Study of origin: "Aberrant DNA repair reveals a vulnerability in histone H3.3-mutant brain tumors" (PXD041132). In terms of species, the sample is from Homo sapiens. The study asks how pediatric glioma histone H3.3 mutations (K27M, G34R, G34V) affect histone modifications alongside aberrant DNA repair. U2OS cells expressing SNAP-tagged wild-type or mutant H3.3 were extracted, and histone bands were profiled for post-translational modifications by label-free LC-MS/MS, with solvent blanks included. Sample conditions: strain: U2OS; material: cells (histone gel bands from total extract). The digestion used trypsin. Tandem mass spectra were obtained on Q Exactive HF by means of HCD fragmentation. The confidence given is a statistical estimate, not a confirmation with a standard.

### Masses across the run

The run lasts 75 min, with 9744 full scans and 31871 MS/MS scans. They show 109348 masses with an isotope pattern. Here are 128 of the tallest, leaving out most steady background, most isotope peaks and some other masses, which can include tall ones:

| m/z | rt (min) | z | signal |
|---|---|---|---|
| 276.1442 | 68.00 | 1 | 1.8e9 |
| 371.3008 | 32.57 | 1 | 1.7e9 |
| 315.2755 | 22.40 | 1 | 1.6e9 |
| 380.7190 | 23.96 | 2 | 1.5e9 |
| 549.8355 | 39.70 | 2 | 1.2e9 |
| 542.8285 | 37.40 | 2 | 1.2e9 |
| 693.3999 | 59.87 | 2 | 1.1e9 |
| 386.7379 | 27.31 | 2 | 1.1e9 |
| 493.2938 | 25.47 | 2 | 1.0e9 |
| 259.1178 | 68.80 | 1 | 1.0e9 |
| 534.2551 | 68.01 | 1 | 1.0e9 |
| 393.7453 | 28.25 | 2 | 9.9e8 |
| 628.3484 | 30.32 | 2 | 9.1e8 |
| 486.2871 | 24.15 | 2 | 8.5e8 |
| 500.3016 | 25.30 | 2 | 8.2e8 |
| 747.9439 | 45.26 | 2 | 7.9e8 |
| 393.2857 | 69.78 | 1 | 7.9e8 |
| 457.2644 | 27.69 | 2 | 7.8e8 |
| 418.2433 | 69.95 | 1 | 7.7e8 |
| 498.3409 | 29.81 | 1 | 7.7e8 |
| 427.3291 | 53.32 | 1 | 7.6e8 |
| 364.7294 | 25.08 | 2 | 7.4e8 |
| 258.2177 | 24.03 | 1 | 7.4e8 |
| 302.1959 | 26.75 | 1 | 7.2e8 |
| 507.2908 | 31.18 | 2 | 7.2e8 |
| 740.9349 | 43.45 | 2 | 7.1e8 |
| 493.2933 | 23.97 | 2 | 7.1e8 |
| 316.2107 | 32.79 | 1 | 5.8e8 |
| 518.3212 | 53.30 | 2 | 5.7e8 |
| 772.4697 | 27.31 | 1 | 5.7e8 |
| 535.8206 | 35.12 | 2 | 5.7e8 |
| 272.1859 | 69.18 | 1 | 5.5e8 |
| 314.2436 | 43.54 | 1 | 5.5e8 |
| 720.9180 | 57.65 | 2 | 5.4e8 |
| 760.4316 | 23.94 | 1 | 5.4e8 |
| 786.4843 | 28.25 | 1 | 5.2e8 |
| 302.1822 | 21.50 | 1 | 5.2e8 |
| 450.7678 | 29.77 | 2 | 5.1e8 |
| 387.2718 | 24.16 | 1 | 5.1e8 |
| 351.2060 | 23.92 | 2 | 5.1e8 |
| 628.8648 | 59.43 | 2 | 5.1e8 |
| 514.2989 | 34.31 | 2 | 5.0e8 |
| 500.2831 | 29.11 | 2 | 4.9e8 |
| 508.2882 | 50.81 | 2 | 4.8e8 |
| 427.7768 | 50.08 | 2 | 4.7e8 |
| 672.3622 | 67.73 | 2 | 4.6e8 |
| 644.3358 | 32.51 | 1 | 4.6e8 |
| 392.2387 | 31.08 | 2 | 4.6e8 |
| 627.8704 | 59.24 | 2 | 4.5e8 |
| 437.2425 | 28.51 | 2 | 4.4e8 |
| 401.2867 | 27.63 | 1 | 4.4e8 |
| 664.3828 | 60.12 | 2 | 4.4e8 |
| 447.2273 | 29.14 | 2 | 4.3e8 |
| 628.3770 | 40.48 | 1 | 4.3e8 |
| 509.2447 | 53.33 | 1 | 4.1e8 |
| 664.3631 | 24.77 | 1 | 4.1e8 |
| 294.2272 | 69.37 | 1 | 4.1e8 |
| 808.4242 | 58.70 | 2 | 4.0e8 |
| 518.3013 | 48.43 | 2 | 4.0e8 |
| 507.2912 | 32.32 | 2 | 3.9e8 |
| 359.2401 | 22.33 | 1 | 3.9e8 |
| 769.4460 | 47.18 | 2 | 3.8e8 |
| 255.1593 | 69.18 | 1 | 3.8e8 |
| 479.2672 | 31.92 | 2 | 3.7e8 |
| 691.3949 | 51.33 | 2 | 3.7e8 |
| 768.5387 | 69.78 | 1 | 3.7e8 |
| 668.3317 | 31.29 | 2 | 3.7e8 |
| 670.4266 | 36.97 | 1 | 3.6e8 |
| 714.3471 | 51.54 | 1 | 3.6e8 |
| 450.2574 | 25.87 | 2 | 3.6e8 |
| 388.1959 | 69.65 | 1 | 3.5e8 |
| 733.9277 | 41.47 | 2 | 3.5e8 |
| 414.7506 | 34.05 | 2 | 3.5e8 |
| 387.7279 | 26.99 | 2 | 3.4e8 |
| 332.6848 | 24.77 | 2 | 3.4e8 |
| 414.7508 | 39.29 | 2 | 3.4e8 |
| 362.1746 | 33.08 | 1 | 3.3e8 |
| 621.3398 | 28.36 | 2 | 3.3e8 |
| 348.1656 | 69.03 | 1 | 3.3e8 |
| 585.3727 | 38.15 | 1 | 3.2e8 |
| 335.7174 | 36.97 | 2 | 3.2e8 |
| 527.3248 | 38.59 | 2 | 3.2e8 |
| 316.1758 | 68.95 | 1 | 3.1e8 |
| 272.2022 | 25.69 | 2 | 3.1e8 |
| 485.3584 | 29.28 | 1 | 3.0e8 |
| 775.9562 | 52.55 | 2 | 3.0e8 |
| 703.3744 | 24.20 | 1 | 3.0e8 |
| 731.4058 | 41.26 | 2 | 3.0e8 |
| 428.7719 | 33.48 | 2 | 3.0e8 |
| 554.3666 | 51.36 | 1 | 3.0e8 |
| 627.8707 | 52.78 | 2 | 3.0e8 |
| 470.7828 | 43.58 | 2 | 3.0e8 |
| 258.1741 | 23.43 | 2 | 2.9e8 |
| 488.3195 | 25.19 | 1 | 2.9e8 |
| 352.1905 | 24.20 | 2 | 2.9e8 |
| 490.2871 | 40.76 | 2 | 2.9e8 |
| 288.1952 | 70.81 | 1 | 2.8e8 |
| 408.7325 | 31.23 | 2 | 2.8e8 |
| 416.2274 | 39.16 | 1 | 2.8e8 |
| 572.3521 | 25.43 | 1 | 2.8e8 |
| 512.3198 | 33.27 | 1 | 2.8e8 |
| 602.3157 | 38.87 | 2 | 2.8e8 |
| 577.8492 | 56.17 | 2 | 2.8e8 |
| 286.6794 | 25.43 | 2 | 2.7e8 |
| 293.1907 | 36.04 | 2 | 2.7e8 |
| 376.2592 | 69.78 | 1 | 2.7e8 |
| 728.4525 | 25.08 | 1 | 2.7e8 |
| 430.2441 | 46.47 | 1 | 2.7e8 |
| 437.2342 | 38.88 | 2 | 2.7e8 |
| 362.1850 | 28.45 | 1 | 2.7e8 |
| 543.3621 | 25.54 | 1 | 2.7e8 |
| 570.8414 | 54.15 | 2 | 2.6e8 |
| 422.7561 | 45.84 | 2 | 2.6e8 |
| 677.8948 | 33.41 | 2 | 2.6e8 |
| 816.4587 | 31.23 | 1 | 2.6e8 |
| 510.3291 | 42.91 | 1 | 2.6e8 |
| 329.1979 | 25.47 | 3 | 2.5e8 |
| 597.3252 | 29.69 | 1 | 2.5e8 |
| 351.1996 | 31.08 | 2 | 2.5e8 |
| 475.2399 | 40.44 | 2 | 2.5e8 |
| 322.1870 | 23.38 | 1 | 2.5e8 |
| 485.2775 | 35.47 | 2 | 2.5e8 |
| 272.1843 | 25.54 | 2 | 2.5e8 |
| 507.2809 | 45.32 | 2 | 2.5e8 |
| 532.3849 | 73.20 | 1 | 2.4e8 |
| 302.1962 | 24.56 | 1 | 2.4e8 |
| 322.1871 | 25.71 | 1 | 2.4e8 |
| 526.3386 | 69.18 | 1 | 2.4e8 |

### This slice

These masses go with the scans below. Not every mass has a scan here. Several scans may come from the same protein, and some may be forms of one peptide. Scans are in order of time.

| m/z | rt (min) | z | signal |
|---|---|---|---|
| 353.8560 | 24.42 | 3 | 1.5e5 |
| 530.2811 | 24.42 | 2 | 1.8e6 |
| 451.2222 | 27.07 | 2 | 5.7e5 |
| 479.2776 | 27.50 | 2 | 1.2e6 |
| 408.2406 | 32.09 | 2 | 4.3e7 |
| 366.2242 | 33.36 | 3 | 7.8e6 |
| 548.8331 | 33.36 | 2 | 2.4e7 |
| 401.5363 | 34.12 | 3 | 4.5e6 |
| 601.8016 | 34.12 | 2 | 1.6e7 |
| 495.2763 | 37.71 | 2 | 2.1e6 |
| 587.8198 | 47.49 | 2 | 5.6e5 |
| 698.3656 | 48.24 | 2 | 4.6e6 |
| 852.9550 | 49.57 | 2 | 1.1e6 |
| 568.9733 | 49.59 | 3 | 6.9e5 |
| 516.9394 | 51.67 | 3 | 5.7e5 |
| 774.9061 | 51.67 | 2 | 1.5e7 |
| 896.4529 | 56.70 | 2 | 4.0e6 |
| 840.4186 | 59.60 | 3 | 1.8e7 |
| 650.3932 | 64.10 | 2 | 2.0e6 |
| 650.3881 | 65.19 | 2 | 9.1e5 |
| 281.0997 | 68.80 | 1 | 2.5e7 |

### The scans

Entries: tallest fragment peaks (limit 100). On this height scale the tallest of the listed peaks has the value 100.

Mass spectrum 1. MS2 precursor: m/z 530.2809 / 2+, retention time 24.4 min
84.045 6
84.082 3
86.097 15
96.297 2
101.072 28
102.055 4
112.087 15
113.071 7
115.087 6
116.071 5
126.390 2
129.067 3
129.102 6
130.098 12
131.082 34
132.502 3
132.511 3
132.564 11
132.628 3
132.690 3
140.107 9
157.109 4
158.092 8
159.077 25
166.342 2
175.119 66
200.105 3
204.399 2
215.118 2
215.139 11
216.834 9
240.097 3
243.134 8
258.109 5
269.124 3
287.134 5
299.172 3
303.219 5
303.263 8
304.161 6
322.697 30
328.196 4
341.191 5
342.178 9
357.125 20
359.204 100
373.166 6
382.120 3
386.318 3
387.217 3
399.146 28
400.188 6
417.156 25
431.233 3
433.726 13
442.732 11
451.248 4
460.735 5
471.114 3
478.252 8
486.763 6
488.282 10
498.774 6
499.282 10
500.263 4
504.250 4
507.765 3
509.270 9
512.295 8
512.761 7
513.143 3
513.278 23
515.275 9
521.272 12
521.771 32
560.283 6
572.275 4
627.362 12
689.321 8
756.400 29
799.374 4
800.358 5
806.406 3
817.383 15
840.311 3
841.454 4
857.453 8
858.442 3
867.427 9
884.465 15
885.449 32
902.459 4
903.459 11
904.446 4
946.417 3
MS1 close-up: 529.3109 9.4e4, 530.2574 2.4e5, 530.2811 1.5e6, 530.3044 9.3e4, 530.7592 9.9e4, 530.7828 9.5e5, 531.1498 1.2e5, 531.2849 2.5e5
Candidate: SAQERK[+56.0262]ER
Match confidence: high
Lower-ranked matches: none close
From: U3 small nucleolar ribonucleoprotein protein IMP4 (IMP4, Q96G21)
Assignments:
  175.119 y(1)
  304.161 y(2)
  488.282 y(3)
  322.697 y(4)(2+)
  387.217 y(5)(2+)
  451.248 y(6)(2+)
  486.763 y(7)(2+)
  159.077 b(2)
  287.134 b(3)
  572.275 b(5)
  756.400 b(6)
  885.449 b(7)
  157.109 y(1)-H2O
  158.092 y(1)-NH3
  627.362 y(4)-NH3
  884.465 y(6)-NH3
  442.732 y(6)-NH3(2+)
  478.252 y(7)-NH3(2+)
  269.124 b(3)-H2O
  399.146 b(4)-NH3
  867.427 b(7)-H2O
  131.082 a(2)
  857.453 a(7)
  521.272 parent-H2O(2+)
  521.771 parent-NH3(2+)
  200.105 internal AQ
  240.097 internal QE-H2O
  258.109 internal QE
  84.045 Imm-E-H2O
  101.072 Imm-Q
  102.055 Imm-E
  112.087 Imm-R-NH3

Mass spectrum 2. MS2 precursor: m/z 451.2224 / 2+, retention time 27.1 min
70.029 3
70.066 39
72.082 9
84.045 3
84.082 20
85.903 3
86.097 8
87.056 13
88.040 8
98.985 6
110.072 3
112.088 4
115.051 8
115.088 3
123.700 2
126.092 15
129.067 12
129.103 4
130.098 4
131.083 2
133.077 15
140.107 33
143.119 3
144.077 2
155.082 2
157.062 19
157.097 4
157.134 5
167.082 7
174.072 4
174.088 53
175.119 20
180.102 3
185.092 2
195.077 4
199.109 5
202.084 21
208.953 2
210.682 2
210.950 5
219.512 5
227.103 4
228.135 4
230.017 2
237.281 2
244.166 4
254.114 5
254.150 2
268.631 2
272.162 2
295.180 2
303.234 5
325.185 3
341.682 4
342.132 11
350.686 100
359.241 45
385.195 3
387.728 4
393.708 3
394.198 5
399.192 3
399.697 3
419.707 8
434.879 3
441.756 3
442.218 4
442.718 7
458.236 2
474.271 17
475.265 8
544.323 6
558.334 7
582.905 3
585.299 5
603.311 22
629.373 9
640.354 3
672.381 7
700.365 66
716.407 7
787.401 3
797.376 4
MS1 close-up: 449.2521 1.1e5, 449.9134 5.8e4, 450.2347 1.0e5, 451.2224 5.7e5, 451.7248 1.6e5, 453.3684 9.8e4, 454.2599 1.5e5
Candidate: NSPEDK[+56.0262]R
Match confidence: high
Lower-ranked matches: none close
From: Eukaryotic translation initiation factor 4E-binding protein 1 (EIF4EBP1, Q13541)
Assignments:
  175.119 y(1)
  359.241 y(2)
  474.271 y(3)
  603.311 y(4)
  700.365 y(5)
  350.686 y(5)(2+)
  787.401 y(6)
  394.198 y(6)(2+)
  202.084 b(2)
  585.299 y(4)-H2O
  341.682 y(5)-H2O(2+)
  385.195 y(6)-H2O(2+)
  87.056 a(1)
  174.088 a(2)
  442.218 parent-H2O(2+)
  157.097 internal SP-CO
  167.082 internal SP-H2O
  185.092 internal SP
  199.109 internal PE-CO
  227.103 internal PE
  342.132 internal PED
  70.066 Imm-P
  84.045 Imm-E-H2O
  88.040 Imm-D
  112.088 Imm-R-NH3

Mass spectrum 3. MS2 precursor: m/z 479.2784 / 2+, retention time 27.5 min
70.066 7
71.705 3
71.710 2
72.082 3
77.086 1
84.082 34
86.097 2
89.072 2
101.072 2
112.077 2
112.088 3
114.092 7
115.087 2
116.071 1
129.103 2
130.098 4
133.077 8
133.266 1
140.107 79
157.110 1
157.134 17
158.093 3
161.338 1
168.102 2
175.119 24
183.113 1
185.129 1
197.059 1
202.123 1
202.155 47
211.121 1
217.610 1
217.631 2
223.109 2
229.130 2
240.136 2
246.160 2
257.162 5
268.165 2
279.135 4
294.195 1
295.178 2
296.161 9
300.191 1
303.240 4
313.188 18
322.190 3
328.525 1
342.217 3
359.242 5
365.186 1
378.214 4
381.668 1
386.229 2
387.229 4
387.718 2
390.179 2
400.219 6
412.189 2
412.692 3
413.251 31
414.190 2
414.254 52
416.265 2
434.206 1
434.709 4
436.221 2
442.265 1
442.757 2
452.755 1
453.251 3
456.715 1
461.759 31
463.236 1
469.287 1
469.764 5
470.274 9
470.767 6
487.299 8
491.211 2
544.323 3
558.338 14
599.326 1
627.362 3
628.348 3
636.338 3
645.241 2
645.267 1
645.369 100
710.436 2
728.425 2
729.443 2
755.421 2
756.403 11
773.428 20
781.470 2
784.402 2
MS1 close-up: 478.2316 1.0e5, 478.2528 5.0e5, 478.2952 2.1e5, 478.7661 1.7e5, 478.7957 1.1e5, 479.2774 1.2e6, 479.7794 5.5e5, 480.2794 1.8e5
Candidate: K[+56.0262]QSAQK[+56.0262]R
Match confidence: moderate
Lower-ranked matches: [+56.0262]-KQSAQK[+56.0262]R - very low
From: Nuclear pore complex protein Nup107 (NUP107, P57740)
Assignments for the first candidate:
  175.119 y(1)
  359.242 y(2)
  487.299 y(3)
  558.338 y(4)
  645.369 y(5)
  773.428 y(6)
  313.188 b(2)
  400.219 b(3)
  157.110 y(1)-H2O
  158.093 y(1)-NH3
  342.217 y(2)-NH3
  469.287 y(3)-H2O
  627.362 y(5)-H2O
  628.348 y(5)-NH3
  755.421 y(6)-H2O
  756.403 y(6)-NH3
  378.214 y(6)-H2O(2+)
  295.178 b(2)-H2O
  296.161 b(2)-NH3
  453.251 b(4)-H2O
  157.134 a(1)
  470.274 parent-H2O(2+)
  470.767 parent-NH3(2+)
  101.072 Imm-Q
  112.088 Imm-R-NH3

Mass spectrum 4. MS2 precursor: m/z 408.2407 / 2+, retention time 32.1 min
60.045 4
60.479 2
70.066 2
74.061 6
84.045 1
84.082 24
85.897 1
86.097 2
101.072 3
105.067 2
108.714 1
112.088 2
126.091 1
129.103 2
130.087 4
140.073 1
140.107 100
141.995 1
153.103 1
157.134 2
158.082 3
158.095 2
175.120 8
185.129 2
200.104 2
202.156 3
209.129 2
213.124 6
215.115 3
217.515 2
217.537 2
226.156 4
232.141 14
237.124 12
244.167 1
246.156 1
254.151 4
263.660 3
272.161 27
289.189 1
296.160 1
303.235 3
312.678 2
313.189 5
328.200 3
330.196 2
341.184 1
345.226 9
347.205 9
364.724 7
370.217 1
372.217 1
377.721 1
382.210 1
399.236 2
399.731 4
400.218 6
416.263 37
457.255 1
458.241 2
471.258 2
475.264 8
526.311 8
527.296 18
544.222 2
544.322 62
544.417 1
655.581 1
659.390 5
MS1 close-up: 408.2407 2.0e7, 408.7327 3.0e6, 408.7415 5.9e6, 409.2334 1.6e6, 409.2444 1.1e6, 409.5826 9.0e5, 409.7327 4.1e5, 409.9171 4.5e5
Candidate: SK[+56.0262]QALGR
Match confidence: high
Lower-ranked matches: none close
From: NHP2-like protein 1 (SNU13, P55769)
Assignments:
  175.120 y(1)
  232.141 y(2)
  345.226 y(3)
  416.263 y(4)
  544.322 y(5)
  364.724 y(6)(2+)
  272.161 b(2)
  400.218 b(3)
  471.258 b(4)
  158.095 y(1)-NH3
  215.115 y(2)-NH3
  328.200 y(3)-NH3
  527.296 y(5)-NH3
  254.151 b(2)-H2O
  382.210 b(3)-H2O
  60.045 a(1)
  244.167 a(2)
  399.236 parent-H2O(2+)
  399.731 parent-NH3(2+)
  157.134 internal AL-CO
  185.129 internal AL
  200.104 internal QA
  313.189 internal K[+56.0262]Q
  84.045 Imm-Q-NH3
  86.097 Imm-L/I
  101.072 Imm-Q
  112.088 Imm-R-NH3

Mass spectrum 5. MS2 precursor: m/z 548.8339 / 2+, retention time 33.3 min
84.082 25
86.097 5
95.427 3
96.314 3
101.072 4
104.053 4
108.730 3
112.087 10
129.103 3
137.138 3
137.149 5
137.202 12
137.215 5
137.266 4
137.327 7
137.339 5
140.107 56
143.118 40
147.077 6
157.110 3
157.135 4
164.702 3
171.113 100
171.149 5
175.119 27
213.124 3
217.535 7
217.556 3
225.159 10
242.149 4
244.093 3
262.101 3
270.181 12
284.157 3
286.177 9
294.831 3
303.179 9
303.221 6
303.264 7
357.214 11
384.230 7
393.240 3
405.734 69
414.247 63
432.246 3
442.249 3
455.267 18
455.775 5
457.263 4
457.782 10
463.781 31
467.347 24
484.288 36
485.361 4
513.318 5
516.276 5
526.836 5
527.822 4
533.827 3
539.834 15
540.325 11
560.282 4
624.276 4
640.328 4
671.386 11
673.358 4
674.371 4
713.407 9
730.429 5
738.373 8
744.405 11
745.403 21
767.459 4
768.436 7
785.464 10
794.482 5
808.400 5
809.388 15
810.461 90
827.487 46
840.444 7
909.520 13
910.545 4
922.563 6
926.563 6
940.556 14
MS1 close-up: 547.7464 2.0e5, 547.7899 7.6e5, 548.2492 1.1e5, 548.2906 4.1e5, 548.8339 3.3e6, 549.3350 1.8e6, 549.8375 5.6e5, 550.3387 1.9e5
Candidate: AVVPSK[+56.0262]RQR
Match confidence: high
Lower-ranked matches: none close
From: Heterogeneous nuclear ribonucleoproteins C1/C2 (HNRNPC, P07910) (or a close relative)
Assignments:
  175.119 y(1)
  303.179 y(2)
  730.429 y(5)
  827.487 y(6)
  414.247 y(6)(2+)
  926.563 y(7)
  463.781 y(7)(2+)
  513.318 y(8)(2+)
  171.113 b(2)
  270.181 b(3)
  794.482 b(7)
  922.563 b(8)
  157.110 y(1)-H2O
  442.249 y(3)-NH3
  713.407 y(5)-NH3
  810.461 y(6)-NH3
  405.734 y(6)-NH3(2+)
  909.520 y(7)-NH3
  455.267 y(7)-NH3(2+)
  143.118 a(2)
  539.834 parent-H2O(2+)
  540.325 parent-NH3(2+)
  101.072 Imm-Q
  112.087 Imm-R-NH3

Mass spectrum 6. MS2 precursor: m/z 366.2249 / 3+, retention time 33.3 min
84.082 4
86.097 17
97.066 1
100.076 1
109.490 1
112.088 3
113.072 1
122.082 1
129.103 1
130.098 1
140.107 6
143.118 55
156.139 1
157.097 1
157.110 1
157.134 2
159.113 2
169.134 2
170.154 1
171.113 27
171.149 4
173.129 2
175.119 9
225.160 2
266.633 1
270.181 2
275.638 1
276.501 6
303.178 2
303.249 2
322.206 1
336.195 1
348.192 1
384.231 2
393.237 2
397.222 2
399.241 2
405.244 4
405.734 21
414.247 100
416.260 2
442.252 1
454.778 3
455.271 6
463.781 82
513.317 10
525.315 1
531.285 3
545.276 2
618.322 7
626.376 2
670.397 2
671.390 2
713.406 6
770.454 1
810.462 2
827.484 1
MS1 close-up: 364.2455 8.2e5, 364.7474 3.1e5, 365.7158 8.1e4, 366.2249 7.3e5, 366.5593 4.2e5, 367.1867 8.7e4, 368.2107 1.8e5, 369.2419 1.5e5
Same neutral mass as scan 5, in a different charge state and at about the same time. The peaks in common include that scan's b(2), b(3), y(1), y(2), y(6), y(6)(2+), y(7)(2+) and y(8)(2+).
Candidate: AVVPSK[+56.0262]RQR
Match confidence: high
Lower-ranked matches: none close
From: Heterogeneous nuclear ribonucleoproteins C1/C2 (HNRNPC, P07910) (or a close relative)
Assignments:
  175.119 y(1)
  303.178 y(2)
  322.206 y(4)(2+)
  827.484 y(6)
  414.247 y(6)(2+)
  276.501 y(6)(3+)
  463.781 y(7)(2+)
  513.317 y(8)(2+)
  171.113 b(2)
  270.181 b(3)
  157.110 y(1)-H2O
  442.252 y(3)-NH3
  626.376 y(4)-NH3
  713.406 y(5)-NH3
  810.462 y(6)-NH3
  405.244 y(6)-H2O(2+)
  405.734 y(6)-NH3(2+)
  454.778 y(7)-H2O(2+)
  455.271 y(7)-NH3(2+)
  143.118 a(2)
  525.315 internal PSK[+56.0262]R
  112.088 Imm-R-NH3

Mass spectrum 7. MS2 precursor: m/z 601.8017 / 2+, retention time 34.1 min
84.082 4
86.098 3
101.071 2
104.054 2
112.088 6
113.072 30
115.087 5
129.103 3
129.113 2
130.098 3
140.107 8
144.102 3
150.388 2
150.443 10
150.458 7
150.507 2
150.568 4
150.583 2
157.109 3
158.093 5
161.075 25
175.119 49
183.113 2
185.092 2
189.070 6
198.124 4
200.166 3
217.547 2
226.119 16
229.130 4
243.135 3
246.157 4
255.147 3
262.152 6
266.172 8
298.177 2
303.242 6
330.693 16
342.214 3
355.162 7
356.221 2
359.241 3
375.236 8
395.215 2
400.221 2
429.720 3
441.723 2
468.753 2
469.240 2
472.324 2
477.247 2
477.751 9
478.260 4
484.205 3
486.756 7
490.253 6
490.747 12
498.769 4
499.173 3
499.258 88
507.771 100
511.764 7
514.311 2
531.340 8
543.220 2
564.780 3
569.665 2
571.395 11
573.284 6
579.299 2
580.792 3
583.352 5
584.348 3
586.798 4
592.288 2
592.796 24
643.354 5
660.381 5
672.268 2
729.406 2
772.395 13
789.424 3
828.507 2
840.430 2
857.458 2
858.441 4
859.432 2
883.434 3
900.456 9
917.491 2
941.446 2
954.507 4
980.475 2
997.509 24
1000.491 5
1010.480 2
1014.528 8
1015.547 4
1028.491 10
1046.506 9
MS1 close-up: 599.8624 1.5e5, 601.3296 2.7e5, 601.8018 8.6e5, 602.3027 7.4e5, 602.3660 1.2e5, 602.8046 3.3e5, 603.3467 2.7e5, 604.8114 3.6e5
Candidate: GMPQEERLSR
Match confidence: very high
Lower-ranked matches: none close
From: Spliceosome RNA helicase DDX39B (DDX39B, Q13838)
Assignments:
  175.119 y(1)
  262.152 y(2)
  375.236 y(3)
  531.340 y(4)
  660.381 y(5)
  330.693 y(5)(2+)
  789.424 y(6)
  395.215 y(6)(2+)
  917.491 y(7)
  1014.528 y(8)
  507.771 y(8)(2+)
  189.070 b(2)
  543.220 b(5)
  672.268 b(6)
  941.446 b(8)
  1028.491 b(9)
  157.109 y(1)-H2O
  158.093 y(1)-NH3
  514.311 y(4)-NH3
  643.354 y(5)-NH3
  772.395 y(6)-NH3
  900.456 y(7)-NH3
  997.509 y(8)-NH3
  498.769 y(8)-H2O(2+)
  499.258 y(8)-NH3(2+)
  564.780 y(9)-NH3(2+)
  1010.480 b(9)-H2O
  161.075 a(2)
  1000.491 a(9)
  592.796 parent-H2O(2+)
  198.124 internal PQ-CO
  226.119 internal PQ
  355.162 internal PQE
  484.205 internal PQEE
  86.098 Imm-L/I
  101.071 Imm-Q
  104.054 Imm-M
  112.088 Imm-R-NH3
  129.113 Imm-R

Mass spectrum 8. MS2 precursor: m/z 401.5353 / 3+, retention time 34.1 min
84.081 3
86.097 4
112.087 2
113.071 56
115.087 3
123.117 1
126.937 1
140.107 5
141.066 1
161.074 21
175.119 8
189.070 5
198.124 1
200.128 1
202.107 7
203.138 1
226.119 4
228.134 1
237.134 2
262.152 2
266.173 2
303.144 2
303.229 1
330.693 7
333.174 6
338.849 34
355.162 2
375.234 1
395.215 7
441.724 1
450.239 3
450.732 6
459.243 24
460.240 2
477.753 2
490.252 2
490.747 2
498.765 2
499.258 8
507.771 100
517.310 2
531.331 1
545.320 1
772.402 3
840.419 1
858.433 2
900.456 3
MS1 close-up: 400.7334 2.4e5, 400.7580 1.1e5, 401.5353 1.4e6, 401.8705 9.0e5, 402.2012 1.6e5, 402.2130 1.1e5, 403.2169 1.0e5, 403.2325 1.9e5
The same neutral mass as scan 7, at another charge and at about the same time. Recurring here: scan 7's b(2), y(1), y(2), y(3), y(4), y(5)(2+), y(6)(2+) and y(8)(2+).
Candidate: GMPQEERLSR
Match confidence: very high
Lower-ranked matches: none close
From: Spliceosome RNA helicase DDX39B (DDX39B, Q13838)
Assignments:
  175.119 y(1)
  262.152 y(2)
  375.234 y(3)
  531.331 y(4)
  266.173 y(4)(2+)
  330.693 y(5)(2+)
  395.215 y(6)(2+)
  459.243 y(7)(2+)
  507.771 y(8)(2+)
  338.849 y(8)(3+)
  189.070 b(2)
  772.402 y(6)-NH3
  900.456 y(7)-NH3
  450.239 y(7)-H2O(2+)
  450.732 y(7)-NH3(2+)
  498.765 y(8)-H2O(2+)
  499.258 y(8)-NH3(2+)
  161.074 a(2)
  198.124 internal PQ-CO
  226.119 internal PQ
  355.162 internal PQE
  86.097 Imm-L/I
  112.087 Imm-R-NH3

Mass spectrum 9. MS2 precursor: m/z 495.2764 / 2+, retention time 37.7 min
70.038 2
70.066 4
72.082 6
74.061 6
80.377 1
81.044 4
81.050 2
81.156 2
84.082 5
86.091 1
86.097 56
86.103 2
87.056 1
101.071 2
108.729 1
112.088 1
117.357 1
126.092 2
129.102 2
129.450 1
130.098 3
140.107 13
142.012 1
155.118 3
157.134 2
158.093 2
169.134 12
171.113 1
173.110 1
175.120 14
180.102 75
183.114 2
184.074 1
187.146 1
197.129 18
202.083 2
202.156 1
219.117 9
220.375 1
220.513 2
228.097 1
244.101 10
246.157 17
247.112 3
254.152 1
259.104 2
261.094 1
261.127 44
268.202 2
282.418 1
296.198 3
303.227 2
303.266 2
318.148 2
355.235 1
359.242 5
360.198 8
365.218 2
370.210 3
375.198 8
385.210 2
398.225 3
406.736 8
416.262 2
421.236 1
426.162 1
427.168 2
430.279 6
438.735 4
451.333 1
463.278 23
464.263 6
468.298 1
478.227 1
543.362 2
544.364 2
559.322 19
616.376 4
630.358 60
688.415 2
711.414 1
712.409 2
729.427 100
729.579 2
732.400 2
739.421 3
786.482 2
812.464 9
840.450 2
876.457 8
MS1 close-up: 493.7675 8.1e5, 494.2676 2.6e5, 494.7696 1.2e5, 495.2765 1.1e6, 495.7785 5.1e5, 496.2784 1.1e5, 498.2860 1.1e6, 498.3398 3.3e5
Candidate: LM[+15.9949]VAK[+56.0262]EAR
Match confidence: high
Lower-ranked matches: none close
From: Signal recognition particle 9 kDa protein (SRP9, P49458)
Assignments:
  175.120 y(1)
  246.157 y(2)
  375.198 y(3)
  559.322 y(4)
  630.358 y(5)
  729.427 y(6)
  365.218 y(6)(2+)
  876.457 y(7)
  438.735 y(7)(2+)
  261.127 b(2)
  360.198 b(3)
  158.093 y(1)-NH3
  711.414 y(6)-H2O
  812.464 y(7)-CH4SO
  406.736 y(7)-CH4SO(2+)
  197.129 b(2)-CH4SO
  296.198 b(3)-CH4SO
  463.278 parent-CH4SO(2+)
  171.113 internal VA
  219.117 internal M[+15.9949]V-CO
  247.112 internal M[+15.9949]V
  318.148 internal M[+15.9949]VA
  355.235 internal VAK[+56.0262]
  385.210 internal AK[+56.0262]E
  72.082 Imm-V
  86.097 Imm-L/I
  112.088 Imm-R-NH3

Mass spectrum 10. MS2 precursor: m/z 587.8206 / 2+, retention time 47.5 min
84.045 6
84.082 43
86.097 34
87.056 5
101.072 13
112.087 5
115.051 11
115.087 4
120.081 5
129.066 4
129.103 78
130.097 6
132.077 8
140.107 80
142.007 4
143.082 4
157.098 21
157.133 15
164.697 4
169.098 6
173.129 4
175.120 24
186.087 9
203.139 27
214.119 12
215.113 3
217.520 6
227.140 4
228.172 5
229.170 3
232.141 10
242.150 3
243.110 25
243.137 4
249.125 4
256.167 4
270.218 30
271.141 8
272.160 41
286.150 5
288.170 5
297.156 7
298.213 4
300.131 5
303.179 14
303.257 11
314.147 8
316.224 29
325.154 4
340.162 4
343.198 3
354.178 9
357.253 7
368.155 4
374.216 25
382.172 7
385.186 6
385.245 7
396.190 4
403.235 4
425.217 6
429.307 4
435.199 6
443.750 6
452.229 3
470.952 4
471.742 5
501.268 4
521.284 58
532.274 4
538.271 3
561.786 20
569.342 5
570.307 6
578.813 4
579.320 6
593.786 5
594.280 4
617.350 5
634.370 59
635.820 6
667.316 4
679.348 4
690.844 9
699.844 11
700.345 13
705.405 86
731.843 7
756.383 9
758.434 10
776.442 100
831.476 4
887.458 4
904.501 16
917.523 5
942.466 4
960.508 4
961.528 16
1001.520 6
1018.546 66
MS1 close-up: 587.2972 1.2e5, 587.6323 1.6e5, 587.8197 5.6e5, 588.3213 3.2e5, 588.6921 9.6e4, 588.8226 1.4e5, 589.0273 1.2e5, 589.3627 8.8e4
Candidate: GVGGQAALFAAGR
Match confidence: very high
Lower-ranked matches: none close
From: SCRIB overlapping open reading frame protein (SCRIB, C0HLS1)
Assignments:
  175.120 y(1)
  232.141 y(2)
  303.179 y(3)
  374.216 y(4)
  521.284 y(5)
  634.370 y(6)
  705.405 y(7)
  776.442 y(8)
  904.501 y(9)
  961.528 y(10)
  1018.546 y(11)
  157.098 b(2)
  214.119 b(3)
  271.141 b(4)
  215.113 y(2)-NH3
  286.150 y(3)-NH3
  1001.520 y(11)-NH3
  501.268 y(11)-NH3(2+)
  382.172 b(5)-NH3
  452.229 b(6)-H2O
  129.103 a(2)
  578.813 parent-H2O(2+)
  87.056 internal GG-CO
  115.051 internal GG
  115.087 internal AA-CO
  129.066 internal AG
  143.082 internal AA
  186.087 internal GQ
  243.110 internal GGQ
  256.167 internal AAL
  314.147 internal GGQA
  403.235 internal AALF
  84.045 Imm-Q-NH3
  86.097 Imm-L/I
  101.072 Imm-Q
  112.087 Imm-R-NH3
  120.081 Imm-F
  579.320 parent-H2O(2+) 13C

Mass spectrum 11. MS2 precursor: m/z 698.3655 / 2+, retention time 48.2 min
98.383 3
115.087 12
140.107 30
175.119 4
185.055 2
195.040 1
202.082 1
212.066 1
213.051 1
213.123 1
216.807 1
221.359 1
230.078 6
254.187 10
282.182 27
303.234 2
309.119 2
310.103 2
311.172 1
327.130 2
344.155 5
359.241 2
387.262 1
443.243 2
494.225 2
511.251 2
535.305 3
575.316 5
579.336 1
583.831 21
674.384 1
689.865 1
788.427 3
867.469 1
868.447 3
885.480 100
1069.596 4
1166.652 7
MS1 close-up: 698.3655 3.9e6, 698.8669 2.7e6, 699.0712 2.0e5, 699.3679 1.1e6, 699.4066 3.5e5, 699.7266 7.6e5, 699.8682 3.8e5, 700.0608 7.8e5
Candidate: DNPK[+56.0262]PNVSEALR
Match confidence: high
Lower-ranked matches: none close
From: Alpha-ketoglutarate dehydrogenase component 4 (KGD4, P82909)
Assignments:
  175.119 y(1)
  359.241 y(3)
  575.316 y(5)
  674.384 y(6)
  788.427 y(7)
  885.480 y(8)
  443.243 y(8)(2+)
  1069.596 y(9)
  535.305 y(9)(2+)
  1166.652 y(10)
  583.831 y(10)(2+)
  230.078 b(2)
  327.130 b(3)
  511.251 b(4)
  867.469 y(8)-H2O
  868.447 y(8)-NH3
  212.066 b(2)-H2O
  213.051 b(2)-NH3
  309.119 b(3)-H2O
  310.103 b(3)-NH3
  494.225 b(4)-NH3
  202.082 a(2)
  254.187 internal PK[+56.0262]-CO
  282.182 internal PK[+56.0262]
  311.172 internal PNV

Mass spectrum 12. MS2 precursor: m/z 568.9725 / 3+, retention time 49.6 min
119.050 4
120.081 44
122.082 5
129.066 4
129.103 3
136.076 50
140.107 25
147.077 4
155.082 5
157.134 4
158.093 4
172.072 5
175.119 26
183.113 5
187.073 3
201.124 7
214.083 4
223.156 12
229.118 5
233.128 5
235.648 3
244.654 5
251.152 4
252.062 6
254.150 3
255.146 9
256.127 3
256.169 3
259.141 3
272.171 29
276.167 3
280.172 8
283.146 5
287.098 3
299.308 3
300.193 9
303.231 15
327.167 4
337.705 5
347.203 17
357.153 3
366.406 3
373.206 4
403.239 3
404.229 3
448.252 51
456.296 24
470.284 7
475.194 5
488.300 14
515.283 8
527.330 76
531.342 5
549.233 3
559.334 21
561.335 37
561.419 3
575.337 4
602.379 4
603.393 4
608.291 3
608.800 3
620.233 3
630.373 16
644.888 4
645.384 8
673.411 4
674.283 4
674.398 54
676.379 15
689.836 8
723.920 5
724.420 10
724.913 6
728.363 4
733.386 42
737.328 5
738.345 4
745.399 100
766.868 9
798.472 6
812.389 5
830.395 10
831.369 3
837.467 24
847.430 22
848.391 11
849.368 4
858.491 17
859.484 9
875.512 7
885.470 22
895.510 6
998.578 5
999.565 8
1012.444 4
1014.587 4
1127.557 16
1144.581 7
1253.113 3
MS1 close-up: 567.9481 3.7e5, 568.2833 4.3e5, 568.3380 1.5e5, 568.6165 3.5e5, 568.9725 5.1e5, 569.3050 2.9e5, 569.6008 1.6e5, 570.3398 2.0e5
Candidate: RFK[+56.0262]AADLNGDLTATR
Match confidence: high
Lower-ranked matches: none close
From: Reticulocalbin-1 (RCN1, Q15293)
Assignments:
  175.119 y(1)
  276.167 y(2)
  347.203 y(3)
  448.252 y(4)
  561.335 y(5)
  733.386 y(7)
  847.430 y(8)
  488.300 b(3)
  244.654 b(3)(2+)
  559.334 b(4)
  280.172 b(4)(2+)
  630.373 b(5)
  745.399 b(6)
  373.206 b(6)(2+)
  858.491 b(7)
  515.283 b(9)(2+)
  1144.581 b(10)
  158.093 y(1)-NH3
  259.141 y(2)-NH3
  272.171 y(5)-H2O(2+)
  830.395 y(8)-NH3
  470.284 b(3)-H2O
  235.648 b(3)-H2O(2+)
  728.363 b(6)-NH3
  1127.557 b(10)-NH3
  531.342 a(4)
  602.379 a(5)
  172.072 internal NG
  187.073 internal AD
  201.124 internal DL-CO
  229.118 internal DL
  287.098 internal NGD
  120.081 Imm-F

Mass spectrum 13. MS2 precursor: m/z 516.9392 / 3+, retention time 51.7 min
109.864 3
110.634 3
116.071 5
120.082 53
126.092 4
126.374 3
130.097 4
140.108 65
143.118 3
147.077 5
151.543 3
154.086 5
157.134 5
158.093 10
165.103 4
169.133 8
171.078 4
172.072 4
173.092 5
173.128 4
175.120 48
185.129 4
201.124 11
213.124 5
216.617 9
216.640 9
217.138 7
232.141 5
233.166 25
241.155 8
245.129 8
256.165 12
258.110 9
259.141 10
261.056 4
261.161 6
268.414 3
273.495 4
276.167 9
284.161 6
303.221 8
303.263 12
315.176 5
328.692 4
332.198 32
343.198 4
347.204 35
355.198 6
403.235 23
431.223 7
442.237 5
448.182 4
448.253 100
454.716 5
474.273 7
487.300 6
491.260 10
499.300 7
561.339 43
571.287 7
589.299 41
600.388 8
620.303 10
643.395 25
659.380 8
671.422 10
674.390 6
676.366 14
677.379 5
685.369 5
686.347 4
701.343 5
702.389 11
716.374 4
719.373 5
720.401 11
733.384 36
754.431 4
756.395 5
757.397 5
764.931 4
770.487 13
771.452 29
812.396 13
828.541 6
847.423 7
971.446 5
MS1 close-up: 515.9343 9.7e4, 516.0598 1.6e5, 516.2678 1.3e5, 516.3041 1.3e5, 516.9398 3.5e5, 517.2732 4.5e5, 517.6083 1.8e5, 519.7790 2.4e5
Relative to scan 12, the neutral mass is about 156.10 Da lighter. The peaks in common include scan 12's y(1), y(2), y(3), y(4), y(5), y(7) and y(8). Shifted by that mass: that scan's b(3) to 332.198 (b(2) here), b(4) to 403.235 (b(3) here), b(5) to 474.273 (b(4) here), b(6) to 589.299 (b(5) here), b(7) to 702.389 (b(6) here).
Candidate: FK[+56.0262]AADLNGDLTATR
Match confidence: high
Lower-ranked matches: none close
From: Reticulocalbin-1 (RCN1, Q15293)
Assignments:
  175.120 y(1)
  276.167 y(2)
  347.204 y(3)
  448.253 y(4)
  561.339 y(5)
  676.366 y(6)
  733.384 y(7)
  847.423 y(8)
  332.198 b(2)
  403.235 b(3)
  474.273 b(4)
  589.299 b(5)
  702.389 b(6)
  158.093 y(1)-NH3
  259.141 y(2)-NH3
  165.103 y(3)-H2O(2+)
  431.223 y(4)-NH3
  315.176 b(2)-NH3
  571.287 b(5)-H2O
  971.446 b(9)-NH3
  674.390 a(6)
  172.072 internal NG
  173.092 internal TA
  256.165 internal K[+56.0262]A
  258.110 internal AAD
  120.082 Imm-F

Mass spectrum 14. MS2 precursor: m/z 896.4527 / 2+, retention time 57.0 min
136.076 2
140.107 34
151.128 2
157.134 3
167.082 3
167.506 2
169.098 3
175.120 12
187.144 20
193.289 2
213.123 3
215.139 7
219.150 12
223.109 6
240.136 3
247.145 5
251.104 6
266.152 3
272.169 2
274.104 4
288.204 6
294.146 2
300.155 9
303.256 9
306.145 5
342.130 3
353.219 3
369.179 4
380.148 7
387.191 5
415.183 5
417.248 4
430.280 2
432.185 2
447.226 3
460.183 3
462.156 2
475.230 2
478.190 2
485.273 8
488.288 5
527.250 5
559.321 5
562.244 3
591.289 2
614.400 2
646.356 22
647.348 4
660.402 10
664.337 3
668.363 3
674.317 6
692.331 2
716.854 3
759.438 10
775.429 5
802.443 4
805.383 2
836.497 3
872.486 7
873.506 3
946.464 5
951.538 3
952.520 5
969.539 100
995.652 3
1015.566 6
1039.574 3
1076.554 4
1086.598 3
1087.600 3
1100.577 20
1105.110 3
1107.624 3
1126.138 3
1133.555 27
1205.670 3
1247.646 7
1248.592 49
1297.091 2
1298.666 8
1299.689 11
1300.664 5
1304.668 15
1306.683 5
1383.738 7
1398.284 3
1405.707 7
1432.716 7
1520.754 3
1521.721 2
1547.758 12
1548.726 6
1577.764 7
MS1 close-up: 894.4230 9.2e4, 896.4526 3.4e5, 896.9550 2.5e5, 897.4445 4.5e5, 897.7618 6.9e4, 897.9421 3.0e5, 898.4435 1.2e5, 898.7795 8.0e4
Candidate: TLGDTGFMPPDK[+56.0262]ITRS
Match confidence: high
Lower-ranked matches: none close
From: Serine/threonine-protein phosphatase PGAM5, mitochondrial (PGAM5, Q96HS1)
Assignments:
  660.402 y(5)
  775.429 y(6)
  872.486 y(7)
  969.539 y(8)
  485.273 y(8)(2+)
  1100.577 y(9)
  1247.646 y(10)
  1304.668 y(11)
  1405.707 y(12)
  1520.754 y(13)
  1577.764 y(14)
  215.139 b(2)
  387.191 b(4)
  692.331 b(7)
  952.520 y(8)-NH3
  369.179 b(4)-H2O
  527.250 b(6)-H2O
  674.317 b(7)-H2O
  187.144 a(2)
  274.104 internal GDT
  306.145 internal TGF

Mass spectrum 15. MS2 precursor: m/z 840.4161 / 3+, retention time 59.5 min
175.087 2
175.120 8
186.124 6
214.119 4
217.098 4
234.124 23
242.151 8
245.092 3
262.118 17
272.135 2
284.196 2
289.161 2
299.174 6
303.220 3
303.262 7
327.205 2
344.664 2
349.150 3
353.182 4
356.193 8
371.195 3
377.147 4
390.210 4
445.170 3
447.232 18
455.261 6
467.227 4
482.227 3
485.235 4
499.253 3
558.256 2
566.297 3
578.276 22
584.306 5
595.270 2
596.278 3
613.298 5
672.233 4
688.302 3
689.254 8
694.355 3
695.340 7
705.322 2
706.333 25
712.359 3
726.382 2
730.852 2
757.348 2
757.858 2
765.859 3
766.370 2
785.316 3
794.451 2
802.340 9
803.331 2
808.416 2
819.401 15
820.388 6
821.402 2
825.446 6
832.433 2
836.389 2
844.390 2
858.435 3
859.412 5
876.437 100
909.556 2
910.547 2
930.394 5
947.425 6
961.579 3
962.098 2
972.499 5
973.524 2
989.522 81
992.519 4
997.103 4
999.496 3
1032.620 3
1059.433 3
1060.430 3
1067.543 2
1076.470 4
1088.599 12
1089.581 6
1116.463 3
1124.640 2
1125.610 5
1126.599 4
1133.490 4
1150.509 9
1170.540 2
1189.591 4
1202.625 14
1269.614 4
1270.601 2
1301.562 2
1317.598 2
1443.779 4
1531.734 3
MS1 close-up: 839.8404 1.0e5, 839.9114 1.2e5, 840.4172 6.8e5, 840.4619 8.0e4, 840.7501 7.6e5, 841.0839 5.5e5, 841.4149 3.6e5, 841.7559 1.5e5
Candidate: NFSDNQLQEGK[+56.0262]NVIGLQMGTNR
Match confidence: high
Lower-ranked matches: none close
From: Transgelin-2 (TAGLN2, P37802)
Assignments:
  175.120 y(1)
  289.161 y(2)
  390.210 y(3)
  447.232 y(4)
  578.276 y(5)
  706.333 y(6)
  819.401 y(7)
  876.437 y(8)
  989.522 y(9)
  1088.599 y(10)
  1202.625 y(11)
  1443.779 y(13)
  262.118 b(2)
  349.150 b(3)
  947.425 b(8)
  1076.470 b(9)
  1133.490 b(10)
  1317.598 b(11)
  765.859 b(13)(2+)
  272.135 y(2)-NH3
  344.664 y(6)-H2O(2+)
  858.435 y(8)-H2O
  859.412 y(8)-NH3
  972.499 y(9)-NH3
  245.092 b(2)-NH3
  689.254 b(6)-NH3
  802.340 b(7)-NH3
  930.394 b(8)-NH3
  1059.433 b(9)-NH3
  1116.463 b(10)-NH3
  757.348 b(13)-NH3(2+)
  234.124 a(2)
  186.124 internal NV-CO
  214.119 internal NV
  242.151 internal QL
  284.196 internal IGL
  299.174 internal K[+56.0262]N
  327.205 internal NVI
  353.182 internal LQE-H2O
  356.193 internal NQL
  371.195 internal LQE
  445.170 internal SDNQ
  455.261 internal GK[+56.0262]NV
  485.235 internal EGK[+56.0262]N
  499.253 internal QLQE
  1060.430 b(9)-NH3 13C

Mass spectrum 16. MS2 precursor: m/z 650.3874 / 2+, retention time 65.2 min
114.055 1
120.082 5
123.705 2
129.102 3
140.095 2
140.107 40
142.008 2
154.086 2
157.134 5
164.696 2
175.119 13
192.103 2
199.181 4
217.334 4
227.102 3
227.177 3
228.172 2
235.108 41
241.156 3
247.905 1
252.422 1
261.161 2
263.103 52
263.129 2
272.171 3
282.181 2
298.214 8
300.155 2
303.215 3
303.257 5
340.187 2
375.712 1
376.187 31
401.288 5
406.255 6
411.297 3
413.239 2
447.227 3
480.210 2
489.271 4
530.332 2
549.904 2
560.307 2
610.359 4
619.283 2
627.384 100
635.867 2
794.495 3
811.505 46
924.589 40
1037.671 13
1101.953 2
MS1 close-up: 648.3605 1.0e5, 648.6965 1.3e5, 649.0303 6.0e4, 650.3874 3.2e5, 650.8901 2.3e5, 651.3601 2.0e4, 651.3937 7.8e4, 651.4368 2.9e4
Candidate: DFLLK[+56.0262]PELLR
Match confidence: high
Lower-ranked matches: none close
From: Spliceosome RNA helicase DDX39B (DDX39B, Q13838) (or a close relative)
Assignments:
  175.119 y(1)
  401.288 y(3)
  530.332 y(4)
  627.384 y(5)
  811.505 y(6)
  406.255 y(6)(2+)
  924.589 y(7)
  1037.671 y(8)
  263.103 b(2)
  376.187 b(3)
  489.271 b(4)
  610.359 y(5)-NH3
  235.108 a(2)
  199.181 internal LL-CO
  227.102 internal PE
  227.177 internal LL
  261.161 internal FL
  282.181 internal K[+56.0262]P
  298.214 internal LK[+56.0262]
  340.187 internal PEL
  411.297 internal LLK[+56.0262]
  120.082 Imm-F

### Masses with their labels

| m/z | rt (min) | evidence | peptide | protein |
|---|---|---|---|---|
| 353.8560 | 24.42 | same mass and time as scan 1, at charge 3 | SAQERK[+56.0262]ER | IMP4 |
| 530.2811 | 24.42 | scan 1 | SAQERK[+56.0262]ER | IMP4 |
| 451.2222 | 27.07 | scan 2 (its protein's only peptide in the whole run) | NSPEDK[+56.0262]R | EIF4EBP1 (rests on one peptide) |
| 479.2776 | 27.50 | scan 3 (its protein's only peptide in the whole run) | K[+56.0262]QSAQK[+56.0262]R (site uncertain) | NUP107 (rests on one peptide) |
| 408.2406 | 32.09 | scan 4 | SK[+56.0262]QALGR | SNU13 |
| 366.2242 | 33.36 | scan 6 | AVVPSK[+56.0262]RQR | HNRNPC (or a close relative) |
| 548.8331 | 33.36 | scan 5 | AVVPSK[+56.0262]RQR | HNRNPC (or a close relative) |
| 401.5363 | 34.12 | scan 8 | GMPQEERLSR | DDX39B |
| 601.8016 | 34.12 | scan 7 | GMPQEERLSR | DDX39B |
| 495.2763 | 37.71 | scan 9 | LM[+15.9949]VAK[+56.0262]EAR | SRP9 |
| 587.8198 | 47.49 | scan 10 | GVGGQAALFAAGR | SCRIB |
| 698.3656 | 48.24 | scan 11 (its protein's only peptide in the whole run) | DNPK[+56.0262]PNVSEALR | KGD4 (rests on one peptide) |
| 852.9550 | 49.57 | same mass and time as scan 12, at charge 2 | RFK[+56.0262]AADLNGDLTATR | RCN1 |
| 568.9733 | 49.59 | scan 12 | RFK[+56.0262]AADLNGDLTATR | RCN1 |
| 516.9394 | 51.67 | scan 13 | FK[+56.0262]AADLNGDLTATR | RCN1 |
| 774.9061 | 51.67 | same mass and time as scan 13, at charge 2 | FK[+56.0262]AADLNGDLTATR | RCN1 |
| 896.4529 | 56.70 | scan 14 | TLGDTGFMPPDK[+56.0262]ITRS | PGAM5 |
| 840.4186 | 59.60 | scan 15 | NFSDNQLQEGK[+56.0262]NVIGLQMGTNR | TAGLN2 |
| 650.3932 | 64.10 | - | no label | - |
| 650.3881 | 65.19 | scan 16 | DFLLK[+56.0262]PELLR | DDX39B (or a close relative) |
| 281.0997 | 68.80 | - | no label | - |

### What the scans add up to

- Scans 7, 8 and 16: 2 peptides of Spliceosome RNA helicase DDX39B (DDX39B, Q13838). These scans cover residues 49-58 and 320-329 of its 428 residues. 1 of the peptides could also come from a close relative.
- Scans 12 and 13: 2 peptides of Reticulocalbin-1 (RCN1, Q15293). These scans cover residues 174-188 of its 331 residues.